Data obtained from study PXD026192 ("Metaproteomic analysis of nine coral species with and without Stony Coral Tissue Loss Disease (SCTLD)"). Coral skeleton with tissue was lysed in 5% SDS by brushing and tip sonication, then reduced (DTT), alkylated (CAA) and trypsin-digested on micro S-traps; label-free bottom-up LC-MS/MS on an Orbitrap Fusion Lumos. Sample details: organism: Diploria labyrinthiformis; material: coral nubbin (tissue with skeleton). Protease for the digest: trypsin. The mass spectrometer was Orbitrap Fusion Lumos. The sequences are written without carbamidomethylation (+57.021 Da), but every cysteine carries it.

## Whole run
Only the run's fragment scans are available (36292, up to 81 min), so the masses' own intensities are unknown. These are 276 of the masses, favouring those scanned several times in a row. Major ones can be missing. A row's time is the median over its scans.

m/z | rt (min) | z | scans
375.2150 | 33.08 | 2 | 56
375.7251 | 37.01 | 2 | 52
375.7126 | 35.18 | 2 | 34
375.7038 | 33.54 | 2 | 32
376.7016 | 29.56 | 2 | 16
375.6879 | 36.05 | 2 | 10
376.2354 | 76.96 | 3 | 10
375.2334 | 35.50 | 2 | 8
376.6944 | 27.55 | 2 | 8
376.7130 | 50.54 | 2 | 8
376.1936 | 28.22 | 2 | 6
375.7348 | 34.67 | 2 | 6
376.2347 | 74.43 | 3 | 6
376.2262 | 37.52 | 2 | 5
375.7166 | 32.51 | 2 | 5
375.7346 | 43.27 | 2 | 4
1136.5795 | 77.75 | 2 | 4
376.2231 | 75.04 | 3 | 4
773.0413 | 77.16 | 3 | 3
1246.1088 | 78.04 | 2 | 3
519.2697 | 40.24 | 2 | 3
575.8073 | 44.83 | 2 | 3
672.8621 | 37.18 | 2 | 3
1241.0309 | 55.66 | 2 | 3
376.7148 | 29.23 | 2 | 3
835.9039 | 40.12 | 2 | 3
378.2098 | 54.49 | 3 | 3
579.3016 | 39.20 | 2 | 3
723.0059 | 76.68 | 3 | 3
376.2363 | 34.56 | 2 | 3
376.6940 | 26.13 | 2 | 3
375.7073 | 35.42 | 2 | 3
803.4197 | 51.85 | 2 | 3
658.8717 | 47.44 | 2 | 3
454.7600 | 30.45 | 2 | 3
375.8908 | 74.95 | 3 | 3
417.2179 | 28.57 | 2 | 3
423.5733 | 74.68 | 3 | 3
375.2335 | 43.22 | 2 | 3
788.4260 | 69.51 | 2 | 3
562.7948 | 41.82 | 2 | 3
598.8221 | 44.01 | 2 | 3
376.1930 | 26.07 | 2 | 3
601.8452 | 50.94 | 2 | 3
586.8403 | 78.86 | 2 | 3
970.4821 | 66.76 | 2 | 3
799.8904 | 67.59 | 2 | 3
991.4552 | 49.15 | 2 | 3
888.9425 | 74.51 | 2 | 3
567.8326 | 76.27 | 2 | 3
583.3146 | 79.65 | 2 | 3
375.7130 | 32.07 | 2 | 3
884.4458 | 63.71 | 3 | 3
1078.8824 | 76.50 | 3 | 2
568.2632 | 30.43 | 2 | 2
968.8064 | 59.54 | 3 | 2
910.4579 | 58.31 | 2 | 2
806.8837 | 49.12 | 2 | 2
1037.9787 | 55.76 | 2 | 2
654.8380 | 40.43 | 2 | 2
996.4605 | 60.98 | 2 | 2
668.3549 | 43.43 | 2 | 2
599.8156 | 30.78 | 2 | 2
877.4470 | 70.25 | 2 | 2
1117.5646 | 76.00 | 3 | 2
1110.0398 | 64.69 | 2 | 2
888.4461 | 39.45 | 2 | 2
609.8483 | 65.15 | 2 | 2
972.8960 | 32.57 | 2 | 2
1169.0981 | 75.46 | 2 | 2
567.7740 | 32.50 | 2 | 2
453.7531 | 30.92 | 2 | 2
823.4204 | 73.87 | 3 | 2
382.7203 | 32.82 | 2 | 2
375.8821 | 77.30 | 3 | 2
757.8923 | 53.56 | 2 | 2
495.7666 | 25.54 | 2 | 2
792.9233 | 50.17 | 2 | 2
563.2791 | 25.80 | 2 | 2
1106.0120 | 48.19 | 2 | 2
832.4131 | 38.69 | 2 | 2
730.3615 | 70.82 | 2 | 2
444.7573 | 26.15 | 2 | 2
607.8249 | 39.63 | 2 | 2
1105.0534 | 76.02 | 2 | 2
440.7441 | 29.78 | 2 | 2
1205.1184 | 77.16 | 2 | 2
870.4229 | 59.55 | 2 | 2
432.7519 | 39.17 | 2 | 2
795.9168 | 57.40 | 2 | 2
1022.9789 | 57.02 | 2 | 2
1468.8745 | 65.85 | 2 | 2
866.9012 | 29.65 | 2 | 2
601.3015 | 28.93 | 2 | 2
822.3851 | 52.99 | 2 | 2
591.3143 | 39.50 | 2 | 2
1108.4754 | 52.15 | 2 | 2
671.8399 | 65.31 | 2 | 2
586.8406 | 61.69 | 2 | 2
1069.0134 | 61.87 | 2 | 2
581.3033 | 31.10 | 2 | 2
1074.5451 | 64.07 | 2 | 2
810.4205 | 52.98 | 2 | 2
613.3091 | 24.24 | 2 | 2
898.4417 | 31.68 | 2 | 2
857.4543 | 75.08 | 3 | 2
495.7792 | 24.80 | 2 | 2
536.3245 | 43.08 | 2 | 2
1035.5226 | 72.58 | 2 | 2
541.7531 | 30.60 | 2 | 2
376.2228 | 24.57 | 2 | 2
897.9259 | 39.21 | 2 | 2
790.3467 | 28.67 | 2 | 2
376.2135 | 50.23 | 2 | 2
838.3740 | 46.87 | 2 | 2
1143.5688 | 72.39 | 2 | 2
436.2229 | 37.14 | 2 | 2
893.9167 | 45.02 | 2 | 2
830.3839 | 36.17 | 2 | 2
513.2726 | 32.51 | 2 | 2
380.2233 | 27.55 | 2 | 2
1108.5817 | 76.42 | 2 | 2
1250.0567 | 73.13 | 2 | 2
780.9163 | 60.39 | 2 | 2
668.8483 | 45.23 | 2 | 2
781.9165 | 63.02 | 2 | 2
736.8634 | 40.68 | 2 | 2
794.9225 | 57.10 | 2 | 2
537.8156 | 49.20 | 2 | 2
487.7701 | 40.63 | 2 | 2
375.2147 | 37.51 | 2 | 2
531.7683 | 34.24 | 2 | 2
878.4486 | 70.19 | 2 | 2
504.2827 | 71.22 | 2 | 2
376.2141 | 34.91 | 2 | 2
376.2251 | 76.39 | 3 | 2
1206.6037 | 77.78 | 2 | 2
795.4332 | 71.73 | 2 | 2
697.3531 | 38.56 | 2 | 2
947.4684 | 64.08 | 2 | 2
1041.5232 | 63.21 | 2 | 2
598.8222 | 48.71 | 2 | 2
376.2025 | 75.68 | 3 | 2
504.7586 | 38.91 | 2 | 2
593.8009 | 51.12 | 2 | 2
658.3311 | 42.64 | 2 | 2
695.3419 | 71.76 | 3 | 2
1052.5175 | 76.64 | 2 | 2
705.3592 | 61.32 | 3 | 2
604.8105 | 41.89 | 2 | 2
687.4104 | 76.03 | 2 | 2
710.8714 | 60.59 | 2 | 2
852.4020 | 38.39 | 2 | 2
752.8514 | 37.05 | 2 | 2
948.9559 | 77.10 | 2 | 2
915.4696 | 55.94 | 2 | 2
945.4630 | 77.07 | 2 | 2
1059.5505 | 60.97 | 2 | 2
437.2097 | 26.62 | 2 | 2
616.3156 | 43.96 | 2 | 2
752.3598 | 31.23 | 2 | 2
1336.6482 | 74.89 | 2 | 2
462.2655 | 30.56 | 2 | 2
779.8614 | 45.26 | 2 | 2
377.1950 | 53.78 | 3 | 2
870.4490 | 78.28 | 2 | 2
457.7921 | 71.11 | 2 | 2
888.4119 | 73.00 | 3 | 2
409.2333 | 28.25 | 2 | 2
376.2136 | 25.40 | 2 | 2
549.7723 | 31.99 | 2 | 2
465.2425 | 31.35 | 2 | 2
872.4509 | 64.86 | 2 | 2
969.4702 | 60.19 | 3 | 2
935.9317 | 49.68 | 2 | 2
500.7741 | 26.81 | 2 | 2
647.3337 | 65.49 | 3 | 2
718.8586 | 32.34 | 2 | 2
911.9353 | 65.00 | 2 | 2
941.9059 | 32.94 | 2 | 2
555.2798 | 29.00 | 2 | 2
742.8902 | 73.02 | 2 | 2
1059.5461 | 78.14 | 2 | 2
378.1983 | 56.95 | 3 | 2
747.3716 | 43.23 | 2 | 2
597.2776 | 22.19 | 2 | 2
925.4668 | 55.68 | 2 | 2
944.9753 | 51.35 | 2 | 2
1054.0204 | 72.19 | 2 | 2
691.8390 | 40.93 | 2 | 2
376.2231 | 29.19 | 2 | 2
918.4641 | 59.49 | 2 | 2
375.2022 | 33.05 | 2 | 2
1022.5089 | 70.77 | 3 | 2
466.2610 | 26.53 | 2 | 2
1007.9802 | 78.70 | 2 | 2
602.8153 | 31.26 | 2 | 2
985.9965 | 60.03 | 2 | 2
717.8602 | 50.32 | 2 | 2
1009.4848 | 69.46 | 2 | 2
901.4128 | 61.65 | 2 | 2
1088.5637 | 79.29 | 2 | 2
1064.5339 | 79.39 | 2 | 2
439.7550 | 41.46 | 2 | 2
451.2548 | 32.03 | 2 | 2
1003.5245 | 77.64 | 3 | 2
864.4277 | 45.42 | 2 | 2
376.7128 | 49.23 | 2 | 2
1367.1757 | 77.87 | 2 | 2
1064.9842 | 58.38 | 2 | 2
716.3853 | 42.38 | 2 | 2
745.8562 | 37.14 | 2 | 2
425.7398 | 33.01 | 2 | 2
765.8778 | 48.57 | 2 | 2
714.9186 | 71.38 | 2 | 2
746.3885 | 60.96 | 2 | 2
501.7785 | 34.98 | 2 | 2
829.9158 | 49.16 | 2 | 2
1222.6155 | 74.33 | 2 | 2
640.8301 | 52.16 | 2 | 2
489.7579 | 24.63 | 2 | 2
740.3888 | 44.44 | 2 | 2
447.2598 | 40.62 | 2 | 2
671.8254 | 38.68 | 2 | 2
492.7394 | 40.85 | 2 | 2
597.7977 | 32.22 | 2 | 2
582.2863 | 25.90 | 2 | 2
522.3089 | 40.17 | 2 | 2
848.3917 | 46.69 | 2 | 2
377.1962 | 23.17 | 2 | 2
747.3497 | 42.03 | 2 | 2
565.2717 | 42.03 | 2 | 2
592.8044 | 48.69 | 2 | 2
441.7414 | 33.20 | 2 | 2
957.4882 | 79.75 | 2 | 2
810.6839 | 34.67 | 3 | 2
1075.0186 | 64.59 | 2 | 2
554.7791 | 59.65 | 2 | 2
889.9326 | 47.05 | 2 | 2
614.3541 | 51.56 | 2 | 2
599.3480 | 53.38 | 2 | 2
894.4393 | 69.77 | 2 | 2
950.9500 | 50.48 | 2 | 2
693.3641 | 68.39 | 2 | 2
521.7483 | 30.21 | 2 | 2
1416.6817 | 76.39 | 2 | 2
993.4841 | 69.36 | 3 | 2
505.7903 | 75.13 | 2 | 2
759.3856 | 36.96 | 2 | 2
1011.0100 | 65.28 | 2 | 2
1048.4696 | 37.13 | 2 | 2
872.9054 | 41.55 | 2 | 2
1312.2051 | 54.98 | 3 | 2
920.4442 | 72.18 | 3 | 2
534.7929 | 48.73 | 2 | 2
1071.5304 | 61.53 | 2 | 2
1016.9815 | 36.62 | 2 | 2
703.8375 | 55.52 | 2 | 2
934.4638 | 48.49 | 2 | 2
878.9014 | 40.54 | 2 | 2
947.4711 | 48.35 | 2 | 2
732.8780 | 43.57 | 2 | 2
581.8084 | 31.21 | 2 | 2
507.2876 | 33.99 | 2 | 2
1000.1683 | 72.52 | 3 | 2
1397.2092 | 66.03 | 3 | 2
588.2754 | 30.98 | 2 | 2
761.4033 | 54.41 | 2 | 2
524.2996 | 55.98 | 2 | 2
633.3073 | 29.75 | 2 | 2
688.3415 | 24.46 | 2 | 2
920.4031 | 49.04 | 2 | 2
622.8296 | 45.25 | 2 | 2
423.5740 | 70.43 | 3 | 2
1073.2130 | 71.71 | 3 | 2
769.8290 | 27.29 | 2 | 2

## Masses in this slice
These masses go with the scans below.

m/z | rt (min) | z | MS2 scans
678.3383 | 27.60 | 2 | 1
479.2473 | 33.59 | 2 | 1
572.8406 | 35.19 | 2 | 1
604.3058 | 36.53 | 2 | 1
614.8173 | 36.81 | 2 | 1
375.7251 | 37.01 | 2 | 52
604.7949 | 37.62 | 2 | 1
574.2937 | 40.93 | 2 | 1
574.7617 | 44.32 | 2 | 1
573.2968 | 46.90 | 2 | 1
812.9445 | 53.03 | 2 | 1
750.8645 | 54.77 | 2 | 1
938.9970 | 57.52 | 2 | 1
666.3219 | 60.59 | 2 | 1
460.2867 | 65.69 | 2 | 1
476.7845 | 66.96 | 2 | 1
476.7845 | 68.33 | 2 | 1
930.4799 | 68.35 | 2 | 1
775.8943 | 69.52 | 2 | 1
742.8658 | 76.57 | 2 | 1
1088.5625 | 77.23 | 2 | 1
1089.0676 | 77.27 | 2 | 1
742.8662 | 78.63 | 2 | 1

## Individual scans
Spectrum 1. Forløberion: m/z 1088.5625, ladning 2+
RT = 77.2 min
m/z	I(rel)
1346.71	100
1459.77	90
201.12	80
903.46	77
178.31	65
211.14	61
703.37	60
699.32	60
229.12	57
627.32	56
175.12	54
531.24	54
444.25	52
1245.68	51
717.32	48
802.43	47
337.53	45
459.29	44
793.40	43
Leading candidate: WTTDNVLTTQITVEDQIAK [fairly confident, 90%]
Annotation: {"y2-NH3": 201.12, "internal VE": 229.12, "y4": 459.29, "b6-H2O": 699.32, "y6": 703.37, "b6": 717.32, "y7": 802.43, "y8": 903.46, "y11": 1245.68, "y12": 1346.71, "y13": 1459.77}

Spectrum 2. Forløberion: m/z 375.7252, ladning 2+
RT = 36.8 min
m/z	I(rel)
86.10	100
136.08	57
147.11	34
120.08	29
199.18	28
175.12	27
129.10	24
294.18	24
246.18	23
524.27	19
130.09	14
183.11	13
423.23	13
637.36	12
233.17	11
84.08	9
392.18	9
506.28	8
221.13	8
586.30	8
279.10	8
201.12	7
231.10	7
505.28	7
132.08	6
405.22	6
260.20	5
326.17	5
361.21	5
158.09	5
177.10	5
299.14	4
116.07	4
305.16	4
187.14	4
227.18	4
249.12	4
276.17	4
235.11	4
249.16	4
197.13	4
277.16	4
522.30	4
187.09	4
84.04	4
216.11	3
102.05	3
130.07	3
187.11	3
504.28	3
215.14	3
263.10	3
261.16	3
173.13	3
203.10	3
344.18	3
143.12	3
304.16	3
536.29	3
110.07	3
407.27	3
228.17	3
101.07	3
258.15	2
Leading candidate: none found

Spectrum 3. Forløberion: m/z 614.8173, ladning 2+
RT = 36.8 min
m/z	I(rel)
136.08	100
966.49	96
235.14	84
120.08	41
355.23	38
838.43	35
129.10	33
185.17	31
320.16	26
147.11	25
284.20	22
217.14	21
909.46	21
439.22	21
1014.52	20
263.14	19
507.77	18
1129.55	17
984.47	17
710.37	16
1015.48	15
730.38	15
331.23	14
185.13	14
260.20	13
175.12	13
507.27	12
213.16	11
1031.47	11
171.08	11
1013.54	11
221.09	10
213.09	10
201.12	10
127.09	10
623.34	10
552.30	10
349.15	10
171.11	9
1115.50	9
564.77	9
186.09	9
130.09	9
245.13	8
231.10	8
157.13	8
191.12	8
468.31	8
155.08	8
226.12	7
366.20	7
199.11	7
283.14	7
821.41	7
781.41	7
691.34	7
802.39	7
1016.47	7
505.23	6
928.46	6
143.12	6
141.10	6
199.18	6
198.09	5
Leading candidate: VYGAGASALYEK [confident, 99%]
Annotation: {"y1-H2O": 129.10, "y1-NH3": 130.09, "immonium Y": 136.08, "y1": 147.11, "internal AL-CO": 157.13, "internal AL": 185.13, "internal GAG": 186.09, "internal YG": 221.09, "a2": 235.14, "b2-H2O": 245.13, "b2": 263.14, "b3": 320.16, "internal YGAG": 349.15, "y3": 439.22, "y4": 552.30, "y5": 623.34, "y6": 710.37, "y7": 781.41, "y8-NH3": 821.41, "y8": 838.43, "y9": 909.46, "y10": 966.49, "y11": 1129.55}

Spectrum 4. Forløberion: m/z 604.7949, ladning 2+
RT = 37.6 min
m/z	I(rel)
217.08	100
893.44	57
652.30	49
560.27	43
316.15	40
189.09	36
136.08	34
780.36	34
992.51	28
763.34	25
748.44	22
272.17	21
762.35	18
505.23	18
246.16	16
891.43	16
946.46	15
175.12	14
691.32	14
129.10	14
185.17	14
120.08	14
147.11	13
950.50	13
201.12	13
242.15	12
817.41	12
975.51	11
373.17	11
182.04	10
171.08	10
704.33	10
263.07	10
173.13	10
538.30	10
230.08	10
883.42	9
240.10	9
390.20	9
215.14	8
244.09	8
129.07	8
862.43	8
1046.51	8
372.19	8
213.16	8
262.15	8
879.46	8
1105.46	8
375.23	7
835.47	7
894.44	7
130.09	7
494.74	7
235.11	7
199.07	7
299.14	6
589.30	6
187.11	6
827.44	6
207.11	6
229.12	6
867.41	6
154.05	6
Leading candidate: SEVLQFDQN(deam)K [confident, 98%]
Annotation: {"immonium F": 120.08, "y1-H2O": 129.10, "y1-NH3": 130.09, "y1": 147.11, "internal VL-CO": 185.17, "a2": 189.09, "b2-H2O": 199.07, "internal EV-CO": 201.12, "internal VL": 213.16, "b2": 217.08, "internal EV": 229.12, "internal LQ": 242.15, "internal DQ": 244.09, "b3": 316.15, "y3-H2O": 372.19, "y3-NH3": 373.17, "y3": 390.20, "y4": 505.23, "y5": 652.30, "y6-H2O": 762.35, "y6-NH3": 763.34, "y6": 780.36, "y7": 893.44, "y8": 992.51}

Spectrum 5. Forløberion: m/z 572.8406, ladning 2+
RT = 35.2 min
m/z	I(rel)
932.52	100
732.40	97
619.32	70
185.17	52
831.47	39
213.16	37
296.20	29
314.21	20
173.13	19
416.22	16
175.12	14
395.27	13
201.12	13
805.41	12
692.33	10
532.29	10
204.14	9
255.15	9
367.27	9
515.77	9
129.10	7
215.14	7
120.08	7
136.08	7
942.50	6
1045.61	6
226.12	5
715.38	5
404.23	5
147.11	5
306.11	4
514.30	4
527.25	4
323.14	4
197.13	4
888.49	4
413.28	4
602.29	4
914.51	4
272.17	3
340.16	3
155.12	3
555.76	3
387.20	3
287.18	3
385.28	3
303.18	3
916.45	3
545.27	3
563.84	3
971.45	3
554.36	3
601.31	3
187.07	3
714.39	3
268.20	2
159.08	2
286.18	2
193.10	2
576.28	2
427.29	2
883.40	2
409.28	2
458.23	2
Leading candidate: VLTVISQTQR [confident, 99%]
Annotation: {"internal TV-CO": 173.13, "y1": 175.12, "a2": 185.17, "internal LT-H2O": 197.13, "internal TV": 201.12, "b2": 213.16, "internal LT": 215.14, "b3-H2O": 296.20, "y2": 303.18, "b3": 314.21, "a4": 385.28, "y3-NH3": 387.20, "b4-H2O": 395.27, "y3": 404.23, "b4": 413.28, "internal LTVI": 427.29, "y9-H2O²⁺": 514.30, "y4": 532.29, "parent-H2O²⁺": 563.84, "y5-H2O": 601.31, "y5-NH3": 602.29, "y5": 619.32, "y6-H2O": 714.39, "y6-NH3": 715.38, "y6": 732.40, "y7": 831.47, "y8-H2O": 914.51, "y8": 932.52, "y9": 1045.61}

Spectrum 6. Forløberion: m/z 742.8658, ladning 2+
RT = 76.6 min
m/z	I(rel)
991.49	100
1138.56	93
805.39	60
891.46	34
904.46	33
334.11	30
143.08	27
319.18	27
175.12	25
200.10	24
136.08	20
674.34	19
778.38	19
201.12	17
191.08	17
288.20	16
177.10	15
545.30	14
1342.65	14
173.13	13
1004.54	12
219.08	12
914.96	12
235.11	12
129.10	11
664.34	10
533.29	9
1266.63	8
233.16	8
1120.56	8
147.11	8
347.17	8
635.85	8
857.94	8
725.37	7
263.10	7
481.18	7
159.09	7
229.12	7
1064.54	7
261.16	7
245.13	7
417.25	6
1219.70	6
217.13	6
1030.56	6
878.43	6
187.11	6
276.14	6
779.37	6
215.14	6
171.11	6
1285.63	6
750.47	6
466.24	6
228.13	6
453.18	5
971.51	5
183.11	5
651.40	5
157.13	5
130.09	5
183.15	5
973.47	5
Leading candidate: AAGFFSVMEQELR [confident, 99%]
Annotation: {"b2": 143.08, "y1": 175.12, "internal SV": 187.11, "b3": 200.10, "internal FS": 235.11, "internal AGF": 276.14, "y2": 288.20, "a4": 319.18, "b4": 347.17, "y3": 417.25, "y4": 545.30, "y5": 674.34, "y6": 805.39, "y7": 904.46, "y8": 991.49, "y9": 1138.56, "y10": 1285.63, "y11": 1342.65}

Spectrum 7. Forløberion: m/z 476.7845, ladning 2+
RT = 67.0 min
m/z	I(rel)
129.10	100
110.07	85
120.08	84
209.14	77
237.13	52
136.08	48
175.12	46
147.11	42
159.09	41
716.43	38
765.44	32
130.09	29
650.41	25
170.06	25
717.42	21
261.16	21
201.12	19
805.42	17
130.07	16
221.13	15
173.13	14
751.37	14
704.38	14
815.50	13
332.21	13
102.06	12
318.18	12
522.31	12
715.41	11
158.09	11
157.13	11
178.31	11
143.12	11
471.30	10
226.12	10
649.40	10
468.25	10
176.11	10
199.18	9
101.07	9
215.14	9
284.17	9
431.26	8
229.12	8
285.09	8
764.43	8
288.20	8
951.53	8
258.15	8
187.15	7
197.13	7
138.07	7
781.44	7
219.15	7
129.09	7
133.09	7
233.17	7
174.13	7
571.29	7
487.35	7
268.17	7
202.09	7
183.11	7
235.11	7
Leading candidate: HVLTALGNK [confident, 99%]
Annotation: {"immonium H": 110.07, "y1-H2O": 129.10, "y1-NH3": 130.09, "y1": 147.11, "a2": 209.14, "b2": 237.13, "y2": 261.16, "y3": 318.18, "b3-H2O": 332.21, "y4": 431.26, "b5": 522.31, "y7": 716.43, "y8": 815.50}

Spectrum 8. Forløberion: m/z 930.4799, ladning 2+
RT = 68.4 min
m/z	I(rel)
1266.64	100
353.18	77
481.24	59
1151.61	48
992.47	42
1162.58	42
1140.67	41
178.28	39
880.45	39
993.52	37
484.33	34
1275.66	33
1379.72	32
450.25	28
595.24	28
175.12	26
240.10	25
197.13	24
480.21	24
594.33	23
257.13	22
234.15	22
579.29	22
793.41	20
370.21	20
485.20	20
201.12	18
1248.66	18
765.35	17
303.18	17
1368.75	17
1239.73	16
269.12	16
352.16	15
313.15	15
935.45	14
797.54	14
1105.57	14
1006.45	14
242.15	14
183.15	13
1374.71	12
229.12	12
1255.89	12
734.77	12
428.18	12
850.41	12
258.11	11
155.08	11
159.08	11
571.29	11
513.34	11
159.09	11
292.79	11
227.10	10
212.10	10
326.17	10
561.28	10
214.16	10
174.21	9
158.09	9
Leading candidate: (pyro)-QLQQIDGTLSTIEFQR [confident, 99%]
Annotation: {"y1-NH3": 158.09, "internal GT": 159.08, "y1": 175.12, "a2": 197.13, "internal LS": 201.12, "internal LQ-CO": 214.16, "internal ID": 229.12, "internal LQ": 242.15, "internal QQ": 257.13, "y2": 303.18, "b3": 353.18, "internal LQQ": 370.21, "y3": 450.25, "b4": 481.24, "y4-H2O": 561.28, "y4": 579.29, "b5": 594.33, "y6": 793.41, "b8-NH3": 850.41, "y7": 880.45, "y10": 1151.61, "y11": 1266.64, "y12": 1379.72}

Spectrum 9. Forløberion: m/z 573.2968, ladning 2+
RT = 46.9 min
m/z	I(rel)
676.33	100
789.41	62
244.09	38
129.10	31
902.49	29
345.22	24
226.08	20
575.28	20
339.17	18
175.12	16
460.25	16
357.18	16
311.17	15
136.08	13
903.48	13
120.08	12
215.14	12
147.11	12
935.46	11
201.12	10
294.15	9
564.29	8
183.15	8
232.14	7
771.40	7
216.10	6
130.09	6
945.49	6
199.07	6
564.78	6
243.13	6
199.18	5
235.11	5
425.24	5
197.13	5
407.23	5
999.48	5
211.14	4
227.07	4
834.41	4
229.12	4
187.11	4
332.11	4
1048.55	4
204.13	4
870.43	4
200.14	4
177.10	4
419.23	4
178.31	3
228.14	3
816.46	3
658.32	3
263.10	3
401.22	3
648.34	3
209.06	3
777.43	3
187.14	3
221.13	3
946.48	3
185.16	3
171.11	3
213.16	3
Leading candidate: ENLLTDDLGR [confident, 99%]
Annotation: {"internal LG": 171.11, "y1": 175.12, "internal LT-CO": 187.14, "internal LT-H2O": 197.13, "internal NL-CO": 200.14, "internal DL-CO": 201.12, "internal LT": 215.14, "a2": 216.10, "b2-H2O": 226.08, "b2-NH3": 227.07, "internal NL": 228.14, "internal DL": 229.12, "y2": 232.14, "b2": 244.09, "b3-H2O": 339.17, "y3": 345.22, "b3": 357.18, "y4": 460.25, "parent-H2O²⁺": 564.29, "parent-NH3²⁺": 564.78, "y5": 575.28, "y6-H2O": 658.32, "y6": 676.33, "y7-H2O": 771.40, "y7": 789.41, "y8": 902.49}

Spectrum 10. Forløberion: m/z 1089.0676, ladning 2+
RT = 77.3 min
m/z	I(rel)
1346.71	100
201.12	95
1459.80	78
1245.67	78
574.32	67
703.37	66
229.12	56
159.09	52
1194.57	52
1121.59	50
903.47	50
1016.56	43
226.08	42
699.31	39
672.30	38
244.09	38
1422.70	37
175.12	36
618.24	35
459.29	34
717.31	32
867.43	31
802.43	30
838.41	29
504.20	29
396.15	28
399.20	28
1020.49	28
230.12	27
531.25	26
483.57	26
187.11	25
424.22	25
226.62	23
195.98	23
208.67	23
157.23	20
Leading candidate: WTTDNVLTTQITVEDQIAK at M+1 [confident, 99%]
Annotation: {"immonium W": 159.09, "y2-NH3": 201.12, "internal VE": 229.12, "internal DQ": 244.09, "y4": 459.29, "b4": 504.20, "y5": 574.32, "b5": 618.24, "b6-H2O": 699.31, "y6": 703.37, "b6": 717.31, "y7": 802.43, "y8": 903.47, "y9": 1016.56, "y11": 1245.67, "y12": 1346.71, "y13": 1459.80}

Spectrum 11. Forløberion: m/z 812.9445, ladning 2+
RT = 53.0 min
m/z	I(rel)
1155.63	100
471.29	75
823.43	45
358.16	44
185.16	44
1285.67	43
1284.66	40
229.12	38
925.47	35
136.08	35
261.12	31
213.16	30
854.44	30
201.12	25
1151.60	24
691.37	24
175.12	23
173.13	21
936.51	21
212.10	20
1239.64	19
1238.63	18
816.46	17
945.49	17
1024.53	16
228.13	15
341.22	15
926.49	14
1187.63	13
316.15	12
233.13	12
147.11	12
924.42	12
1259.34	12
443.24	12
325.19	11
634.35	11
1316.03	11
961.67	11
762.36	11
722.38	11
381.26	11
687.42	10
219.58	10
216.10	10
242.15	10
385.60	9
Leading candidate: IVQPYVAYGYPNLK [confident, 99%]
Annotation: {"immonium Y": 136.08, "y1": 147.11, "a2": 185.16, "b2": 213.16, "internal VQP": 325.19, "b3": 341.22, "y4": 471.29, "y5": 634.35, "y6": 691.37, "y7": 854.44, "y8": 925.47, "y9": 1024.53, "y10": 1187.63, "y11": 1284.66, "y11 13C": 1285.67}

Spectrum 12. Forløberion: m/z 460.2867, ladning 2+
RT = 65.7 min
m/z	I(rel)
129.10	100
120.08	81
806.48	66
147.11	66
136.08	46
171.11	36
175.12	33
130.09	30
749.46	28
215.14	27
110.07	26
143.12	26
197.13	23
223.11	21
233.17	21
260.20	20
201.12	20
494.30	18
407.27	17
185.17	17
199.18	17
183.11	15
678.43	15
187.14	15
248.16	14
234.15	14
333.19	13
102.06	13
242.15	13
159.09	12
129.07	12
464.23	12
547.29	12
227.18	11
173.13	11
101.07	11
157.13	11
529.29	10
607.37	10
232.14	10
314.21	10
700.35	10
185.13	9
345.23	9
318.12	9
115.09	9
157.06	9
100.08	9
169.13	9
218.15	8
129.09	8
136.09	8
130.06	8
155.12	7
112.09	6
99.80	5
Leading candidate: LGAALSFLK [confident, 99%]
Annotation: {"immonium F": 120.08, "y1-H2O": 129.10, "y1-NH3": 130.09, "a2": 143.12, "y1": 147.11, "b2": 171.11, "b3": 242.15, "y2": 260.20, "y3": 407.27, "y4": 494.30, "y7": 749.46, "y8": 806.48}

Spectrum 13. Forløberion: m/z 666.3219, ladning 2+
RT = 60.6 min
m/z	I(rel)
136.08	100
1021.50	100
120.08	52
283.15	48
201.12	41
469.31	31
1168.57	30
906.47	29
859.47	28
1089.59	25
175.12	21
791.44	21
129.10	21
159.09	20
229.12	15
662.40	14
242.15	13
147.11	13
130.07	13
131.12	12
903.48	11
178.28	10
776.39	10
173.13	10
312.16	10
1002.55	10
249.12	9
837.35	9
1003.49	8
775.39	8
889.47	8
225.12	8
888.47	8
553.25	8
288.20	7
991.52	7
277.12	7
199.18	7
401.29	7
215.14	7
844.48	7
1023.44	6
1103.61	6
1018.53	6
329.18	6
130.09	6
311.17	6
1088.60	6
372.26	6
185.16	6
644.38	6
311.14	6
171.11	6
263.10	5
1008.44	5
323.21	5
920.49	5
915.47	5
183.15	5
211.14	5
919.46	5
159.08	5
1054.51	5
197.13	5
Leading candidate: YFDDENFILR [confident, 99%]
Annotation: {"immonium F": 120.08, "immonium Y": 136.08, "y1": 175.12, "internal FD": 263.10, "a2": 283.15, "y2": 288.20, "b2": 311.14, "y3": 401.29, "y5": 662.40, "y6": 791.44, "y7-H2O": 888.47, "y7-H2O 13C": 889.47, "y7": 906.47, "y8-H2O": 1003.49, "y8": 1021.50, "y9": 1168.57}

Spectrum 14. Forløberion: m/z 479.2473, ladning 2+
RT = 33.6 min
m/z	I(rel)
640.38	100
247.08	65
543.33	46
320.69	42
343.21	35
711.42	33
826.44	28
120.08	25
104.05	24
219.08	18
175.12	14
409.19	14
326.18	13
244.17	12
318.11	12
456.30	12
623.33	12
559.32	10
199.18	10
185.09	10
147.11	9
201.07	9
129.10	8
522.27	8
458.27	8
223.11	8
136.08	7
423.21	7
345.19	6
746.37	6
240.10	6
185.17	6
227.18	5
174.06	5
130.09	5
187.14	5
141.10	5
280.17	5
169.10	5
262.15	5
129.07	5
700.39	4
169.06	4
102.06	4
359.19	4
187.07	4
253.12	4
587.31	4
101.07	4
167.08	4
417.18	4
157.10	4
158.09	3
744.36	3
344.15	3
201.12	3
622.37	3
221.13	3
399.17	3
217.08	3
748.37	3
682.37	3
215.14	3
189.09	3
Leading candidate: MDVPGPVSR [fairly confident, 95%]
Annotation: {"immonium M": 104.05, "y1-NH3": 158.09, "y1": 175.12, "a2": 219.08, "y4-NH3²⁺": 221.13, "b2": 247.08, "y2": 262.15, "y3-H2O": 343.21, "y4": 458.27, "y7": 711.42, "y8": 826.44}

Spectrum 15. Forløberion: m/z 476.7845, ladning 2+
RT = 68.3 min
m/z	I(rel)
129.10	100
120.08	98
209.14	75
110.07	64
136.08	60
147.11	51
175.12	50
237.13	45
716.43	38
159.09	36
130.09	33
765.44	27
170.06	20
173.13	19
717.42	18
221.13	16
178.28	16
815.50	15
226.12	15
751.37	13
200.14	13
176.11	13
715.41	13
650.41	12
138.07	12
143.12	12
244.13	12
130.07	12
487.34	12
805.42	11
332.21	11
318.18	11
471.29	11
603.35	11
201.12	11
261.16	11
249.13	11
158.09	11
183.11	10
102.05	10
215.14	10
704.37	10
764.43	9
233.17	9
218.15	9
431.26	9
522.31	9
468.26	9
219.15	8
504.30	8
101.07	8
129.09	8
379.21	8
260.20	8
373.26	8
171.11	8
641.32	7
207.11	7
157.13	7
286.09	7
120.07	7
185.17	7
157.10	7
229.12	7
The same precursor as scan 7. The peaks in common include that scan's b2, b5, y1, y2, y3, y4, y7 and y8.
Leading candidate: HVLTALGNK [confident, 99%]
Annotation: {"immonium H": 110.07, "y1-H2O": 129.10, "y1-NH3": 130.09, "y1": 147.11, "a2": 209.14, "b2": 237.13, "y2-NH3": 244.13, "y2": 261.16, "y3": 318.18, "b3-H2O": 332.21, "y4": 431.26, "b5-H2O": 504.30, "b5": 522.31, "y6": 603.35, "y7": 716.43, "y8": 815.50}

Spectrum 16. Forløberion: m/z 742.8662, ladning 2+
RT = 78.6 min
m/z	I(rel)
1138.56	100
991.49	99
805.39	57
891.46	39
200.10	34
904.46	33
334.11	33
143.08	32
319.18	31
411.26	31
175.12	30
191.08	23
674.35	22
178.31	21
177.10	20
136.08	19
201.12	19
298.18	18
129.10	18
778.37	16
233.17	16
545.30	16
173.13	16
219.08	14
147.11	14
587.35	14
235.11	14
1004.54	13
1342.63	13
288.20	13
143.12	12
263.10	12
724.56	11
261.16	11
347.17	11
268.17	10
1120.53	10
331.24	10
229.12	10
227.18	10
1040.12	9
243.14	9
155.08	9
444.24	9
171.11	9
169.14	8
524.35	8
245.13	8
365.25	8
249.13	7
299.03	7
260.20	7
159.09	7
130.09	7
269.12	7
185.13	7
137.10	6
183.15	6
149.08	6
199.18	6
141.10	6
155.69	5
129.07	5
Same precursor as scan 6, but 2 min later. The peaks in common include that scan's y1, y2, y4, y5, y6, y7, y8 and y9.
Leading candidate: AAGFFSVMEQELR [confident, 99%]
Annotation: {"internal AG": 129.07, "b2": 143.08, "y1": 175.12, "b3": 200.10, "internal FS": 235.11, "internal EL": 243.14, "y2": 288.20, "a4": 319.18, "b4": 347.17, "y4": 545.30, "y5": 674.35, "y6": 805.39, "y7": 904.46, "y8": 991.49, "y9": 1138.56}

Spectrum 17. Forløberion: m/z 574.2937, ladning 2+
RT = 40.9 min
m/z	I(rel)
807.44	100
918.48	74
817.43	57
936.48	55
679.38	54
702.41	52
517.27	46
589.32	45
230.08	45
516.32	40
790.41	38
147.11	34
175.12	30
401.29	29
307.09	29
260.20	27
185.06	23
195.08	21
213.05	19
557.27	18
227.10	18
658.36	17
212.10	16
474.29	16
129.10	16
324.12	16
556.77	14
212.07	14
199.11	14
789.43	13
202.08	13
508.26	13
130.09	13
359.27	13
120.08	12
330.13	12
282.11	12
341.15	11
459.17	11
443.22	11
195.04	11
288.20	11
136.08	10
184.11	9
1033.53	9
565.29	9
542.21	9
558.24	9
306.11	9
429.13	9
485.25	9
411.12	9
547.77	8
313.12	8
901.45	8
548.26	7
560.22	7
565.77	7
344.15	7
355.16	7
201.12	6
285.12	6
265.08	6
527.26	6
Leading candidate: NPEQYDLIR [confident, 99%]
Annotation: {"immonium Y": 136.08, "y1": 175.12, "a2": 184.11, "b2-NH3": 195.08, "internal PE-CO": 199.11, "b2": 212.10, "internal PE": 227.10, "y2": 288.20, "b3-NH3": 324.12, "b3": 341.15, "internal PEQ": 355.16, "y3": 401.29, "y8-H2O²⁺": 508.26, "y4": 516.32, "y8²⁺": 517.27, "parent-H2O²⁺": 565.29, "parent-NH3²⁺": 565.77, "y5": 679.38, "y6-H2O": 789.43, "y6-NH3": 790.41, "y6": 807.44, "y7-H2O": 918.48, "y7": 936.48, "y8": 1033.53}

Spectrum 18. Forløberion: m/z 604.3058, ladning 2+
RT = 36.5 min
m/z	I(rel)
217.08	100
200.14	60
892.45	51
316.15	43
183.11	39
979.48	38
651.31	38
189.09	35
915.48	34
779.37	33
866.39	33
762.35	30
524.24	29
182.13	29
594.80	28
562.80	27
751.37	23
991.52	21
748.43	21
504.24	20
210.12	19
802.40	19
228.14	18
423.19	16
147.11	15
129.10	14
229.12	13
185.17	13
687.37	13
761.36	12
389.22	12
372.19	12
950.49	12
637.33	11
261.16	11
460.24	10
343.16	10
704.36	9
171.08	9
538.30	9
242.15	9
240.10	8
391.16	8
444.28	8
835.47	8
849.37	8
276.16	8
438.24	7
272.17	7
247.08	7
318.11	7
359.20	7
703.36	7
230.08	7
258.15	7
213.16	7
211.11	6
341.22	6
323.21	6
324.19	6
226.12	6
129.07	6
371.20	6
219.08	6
Relative to scan 4, this peptide measures about 0.98 Da lighter. Recurring here: that scan's b2, b3 and y1. Moved by the same mass: scan 4's y3 to 389.22, y4 to 504.24, y5 to 651.31, y6 to 779.37, y7 to 892.45.
Leading candidate: SEVLQFDQNK [confident, 99%]
Annotation: {"y1-H2O": 129.10, "y1": 147.11, "a2": 189.09, "b2": 217.08, "y2": 261.16, "b3": 316.15, "y3-H2O": 371.20, "y3-NH3": 372.19, "y3": 389.22, "internal QFD": 391.16, "y4": 504.24, "y5": 651.31, "b6": 704.36, "y6-H2O": 761.36, "y6-NH3": 762.35, "y6": 779.37, "y7": 892.45, "y8": 991.52}
Looks chimeric with: QVLDNLTM(ox)EK/2 at m/z 603.81, with b2 228.14, y2 276.16, b3 341.22, y3 423.19, y4 524.24, y5 637.33, y6 751.37, y7 866.39, y8 979.48

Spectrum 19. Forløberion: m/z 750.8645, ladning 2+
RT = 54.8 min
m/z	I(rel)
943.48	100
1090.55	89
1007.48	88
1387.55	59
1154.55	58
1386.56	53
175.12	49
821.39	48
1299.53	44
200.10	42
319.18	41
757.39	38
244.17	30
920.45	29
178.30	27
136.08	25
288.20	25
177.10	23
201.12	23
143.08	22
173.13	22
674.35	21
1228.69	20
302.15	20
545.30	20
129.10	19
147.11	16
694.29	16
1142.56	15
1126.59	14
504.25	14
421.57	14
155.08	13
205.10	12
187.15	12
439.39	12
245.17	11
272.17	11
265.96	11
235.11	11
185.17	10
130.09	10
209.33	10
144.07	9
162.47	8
Relative to scan 16, this peptide measures about 16.00 Da heavier. Shared peaks include scan 16's b2, b3, y1, y2, y4 and y5. Shifted by that mass: scan 16's y6 to 821.39, y7 to 920.45, y8 to 1007.48, y9 to 1154.55.
Leading candidate: AAGFFSVM(ox)EQELR [confident, 99%]
Annotation: {"b2": 143.08, "y1": 175.12, "b3": 200.10, "y2": 288.20, "y8²⁺": 504.25, "y4": 545.30, "y5": 674.35, "y6-CH4SO": 757.39, "y6": 821.39, "y7": 920.45, "y8-CH4SO": 943.48, "y8": 1007.48, "y9-CH4SO": 1090.55, "y9": 1154.55}

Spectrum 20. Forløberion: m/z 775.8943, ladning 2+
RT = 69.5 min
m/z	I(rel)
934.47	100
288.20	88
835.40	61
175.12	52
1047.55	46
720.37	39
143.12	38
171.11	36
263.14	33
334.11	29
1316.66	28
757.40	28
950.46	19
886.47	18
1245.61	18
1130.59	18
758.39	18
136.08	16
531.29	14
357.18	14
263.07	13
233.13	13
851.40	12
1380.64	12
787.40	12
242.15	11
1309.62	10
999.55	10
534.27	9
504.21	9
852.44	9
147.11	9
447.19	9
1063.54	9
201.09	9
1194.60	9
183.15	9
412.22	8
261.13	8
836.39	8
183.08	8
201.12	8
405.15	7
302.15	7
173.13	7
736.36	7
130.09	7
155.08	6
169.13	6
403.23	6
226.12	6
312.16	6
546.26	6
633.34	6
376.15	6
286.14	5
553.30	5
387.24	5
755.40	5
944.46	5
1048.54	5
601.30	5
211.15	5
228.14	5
Leading candidate: QLDM(ox)IQQFIQDR [tentative, 40%]
Annotation: {"y1": 175.12, "b2": 242.15, "b3": 357.18, "internal LDM(ox)": 376.15, "b4": 504.21, "y4": 531.29, "b5-CH4SO": 553.30, "y7": 934.47, "y8": 1047.55, "y9": 1194.60, "y10": 1309.62}

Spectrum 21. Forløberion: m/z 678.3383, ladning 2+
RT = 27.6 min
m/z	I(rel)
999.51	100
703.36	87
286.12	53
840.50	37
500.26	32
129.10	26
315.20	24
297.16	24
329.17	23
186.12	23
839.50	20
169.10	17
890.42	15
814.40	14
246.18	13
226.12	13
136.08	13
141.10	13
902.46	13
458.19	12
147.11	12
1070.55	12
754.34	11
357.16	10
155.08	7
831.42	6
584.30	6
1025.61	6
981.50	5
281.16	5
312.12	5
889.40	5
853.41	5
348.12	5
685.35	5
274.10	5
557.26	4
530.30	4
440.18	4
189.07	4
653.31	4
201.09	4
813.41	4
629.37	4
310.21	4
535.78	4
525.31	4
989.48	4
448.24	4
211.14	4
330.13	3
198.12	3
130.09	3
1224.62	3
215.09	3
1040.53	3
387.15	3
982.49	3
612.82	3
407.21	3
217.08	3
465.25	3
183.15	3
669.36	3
Leading candidate: MGPAPAQPGTSN(deam)VK [confident, 98%]
Annotation: {"y1-H2O": 129.10, "y1-NH3": 130.09, "internal PA-CO": 141.10, "y1": 147.11, "internal GP": 155.08, "internal PA": 169.10, "b2": 189.07, "internal QP-CO": 198.12, "internal QP": 226.12, "y2": 246.18, "b3": 286.12, "internal PAQ": 297.16, "a4": 329.17, "b4": 357.16, "y8-H2O²⁺": 407.21, "y4": 448.24, "internal PGTSN(deam)": 458.19, "internal PAPAQ": 465.25, "y10²⁺": 500.26, "y11²⁺": 535.78, "internal PGTSN(deam)V": 557.26, "y12²⁺": 584.30, "y13²⁺": 612.82, "b7": 653.31, "y7-H2O": 685.35, "y7": 703.36, "y8-H2O": 813.41, "y8-NH3": 814.40, "y8": 831.42, "b10-H2O": 890.42, "y9": 902.46, "y10-H2O": 981.50, "y10-NH3": 982.49, "y10": 999.51, "y11": 1070.55, "y13": 1224.62}

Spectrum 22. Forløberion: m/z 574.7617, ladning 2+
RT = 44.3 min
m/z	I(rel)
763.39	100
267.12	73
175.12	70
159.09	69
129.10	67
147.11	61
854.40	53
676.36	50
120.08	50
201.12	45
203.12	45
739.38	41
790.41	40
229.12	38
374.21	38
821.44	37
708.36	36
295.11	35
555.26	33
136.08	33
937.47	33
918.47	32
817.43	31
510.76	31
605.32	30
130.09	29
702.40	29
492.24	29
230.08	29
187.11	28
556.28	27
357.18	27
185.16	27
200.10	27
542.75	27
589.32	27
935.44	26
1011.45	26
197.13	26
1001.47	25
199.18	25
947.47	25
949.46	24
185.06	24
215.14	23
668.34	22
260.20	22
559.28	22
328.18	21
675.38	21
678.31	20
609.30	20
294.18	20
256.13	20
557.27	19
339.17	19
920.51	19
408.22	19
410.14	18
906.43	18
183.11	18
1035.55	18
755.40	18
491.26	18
Leading candidate: M(ox)FDAIM(ox)NFK [confident, 99%]
Annotation: {"immonium F": 120.08, "y1-H2O": 129.10, "y1-NH3": 130.09, "y1": 147.11, "a2": 267.12, "y2": 294.18, "b2": 295.11, "y3": 408.22, "b3": 410.14, "y4-CH4SO": 491.26, "parent-CH4SO²⁺": 542.75, "y4": 555.26, "y5": 668.34, "y6-CH4SO": 675.38, "y6": 739.38, "y7-CH4SO": 790.41, "y7": 854.40, "y8-CH4SO": 937.47, "y8": 1001.47}

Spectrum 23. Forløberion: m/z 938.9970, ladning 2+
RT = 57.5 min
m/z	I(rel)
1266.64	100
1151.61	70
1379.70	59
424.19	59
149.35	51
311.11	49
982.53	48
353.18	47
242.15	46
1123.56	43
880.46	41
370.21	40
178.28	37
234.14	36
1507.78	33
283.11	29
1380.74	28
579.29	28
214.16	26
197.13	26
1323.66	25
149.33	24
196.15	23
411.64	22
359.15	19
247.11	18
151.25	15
Against scan 8, this peptide measures about 17.03 Da heavier. The peaks in common include scan 8's y4, y7, y10, y11 and y12. Shifted by that mass: that scan's b3 to 370.21.
Leading candidate: QLQQIDGTLSTIEFQR [fairly confident, 90%]
Annotation: {"a2": 214.16, "b2": 242.15, "b3-NH3": 353.18, "b3": 370.21, "y4": 579.29, "y7": 880.46, "y10": 1151.61, "y11": 1266.64, "y12": 1379.70, "y13": 1507.78}

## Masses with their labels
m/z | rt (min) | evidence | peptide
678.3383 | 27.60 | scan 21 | MGPAPAQPGTSN(deam)VK
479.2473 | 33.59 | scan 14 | MDVPGPVSR
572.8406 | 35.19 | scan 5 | VLTVISQTQR
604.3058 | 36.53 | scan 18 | SEVLQFDQNK
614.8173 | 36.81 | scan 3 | VYGAGASALYEK
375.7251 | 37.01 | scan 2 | unknown
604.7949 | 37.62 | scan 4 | SEVLQFDQN(deam)K
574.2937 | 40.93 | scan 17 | NPEQYDLIR
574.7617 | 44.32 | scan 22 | M(ox)FDAIM(ox)NFK
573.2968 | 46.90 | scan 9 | ENLLTDDLGR
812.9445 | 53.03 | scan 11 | IVQPYVAYGYPNLK
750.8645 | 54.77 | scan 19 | AAGFFSVM(ox)EQELR
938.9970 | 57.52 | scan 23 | QLQQIDGTLSTIEFQR
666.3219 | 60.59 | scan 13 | YFDDENFILR
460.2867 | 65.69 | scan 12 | LGAALSFLK
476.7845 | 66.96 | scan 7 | HVLTALGNK
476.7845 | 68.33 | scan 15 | HVLTALGNK
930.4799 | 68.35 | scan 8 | (pyro)-QLQQIDGTLSTIEFQR
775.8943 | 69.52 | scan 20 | QLDM(ox)IQQFIQDR (only a guess)
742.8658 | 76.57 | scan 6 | AAGFFSVMEQELR
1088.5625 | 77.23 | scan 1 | WTTDNVLTTQITVEDQIAK
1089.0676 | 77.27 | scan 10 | WTTDNVLTTQITVEDQIAK at M+1
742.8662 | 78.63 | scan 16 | AAGFFSVMEQELR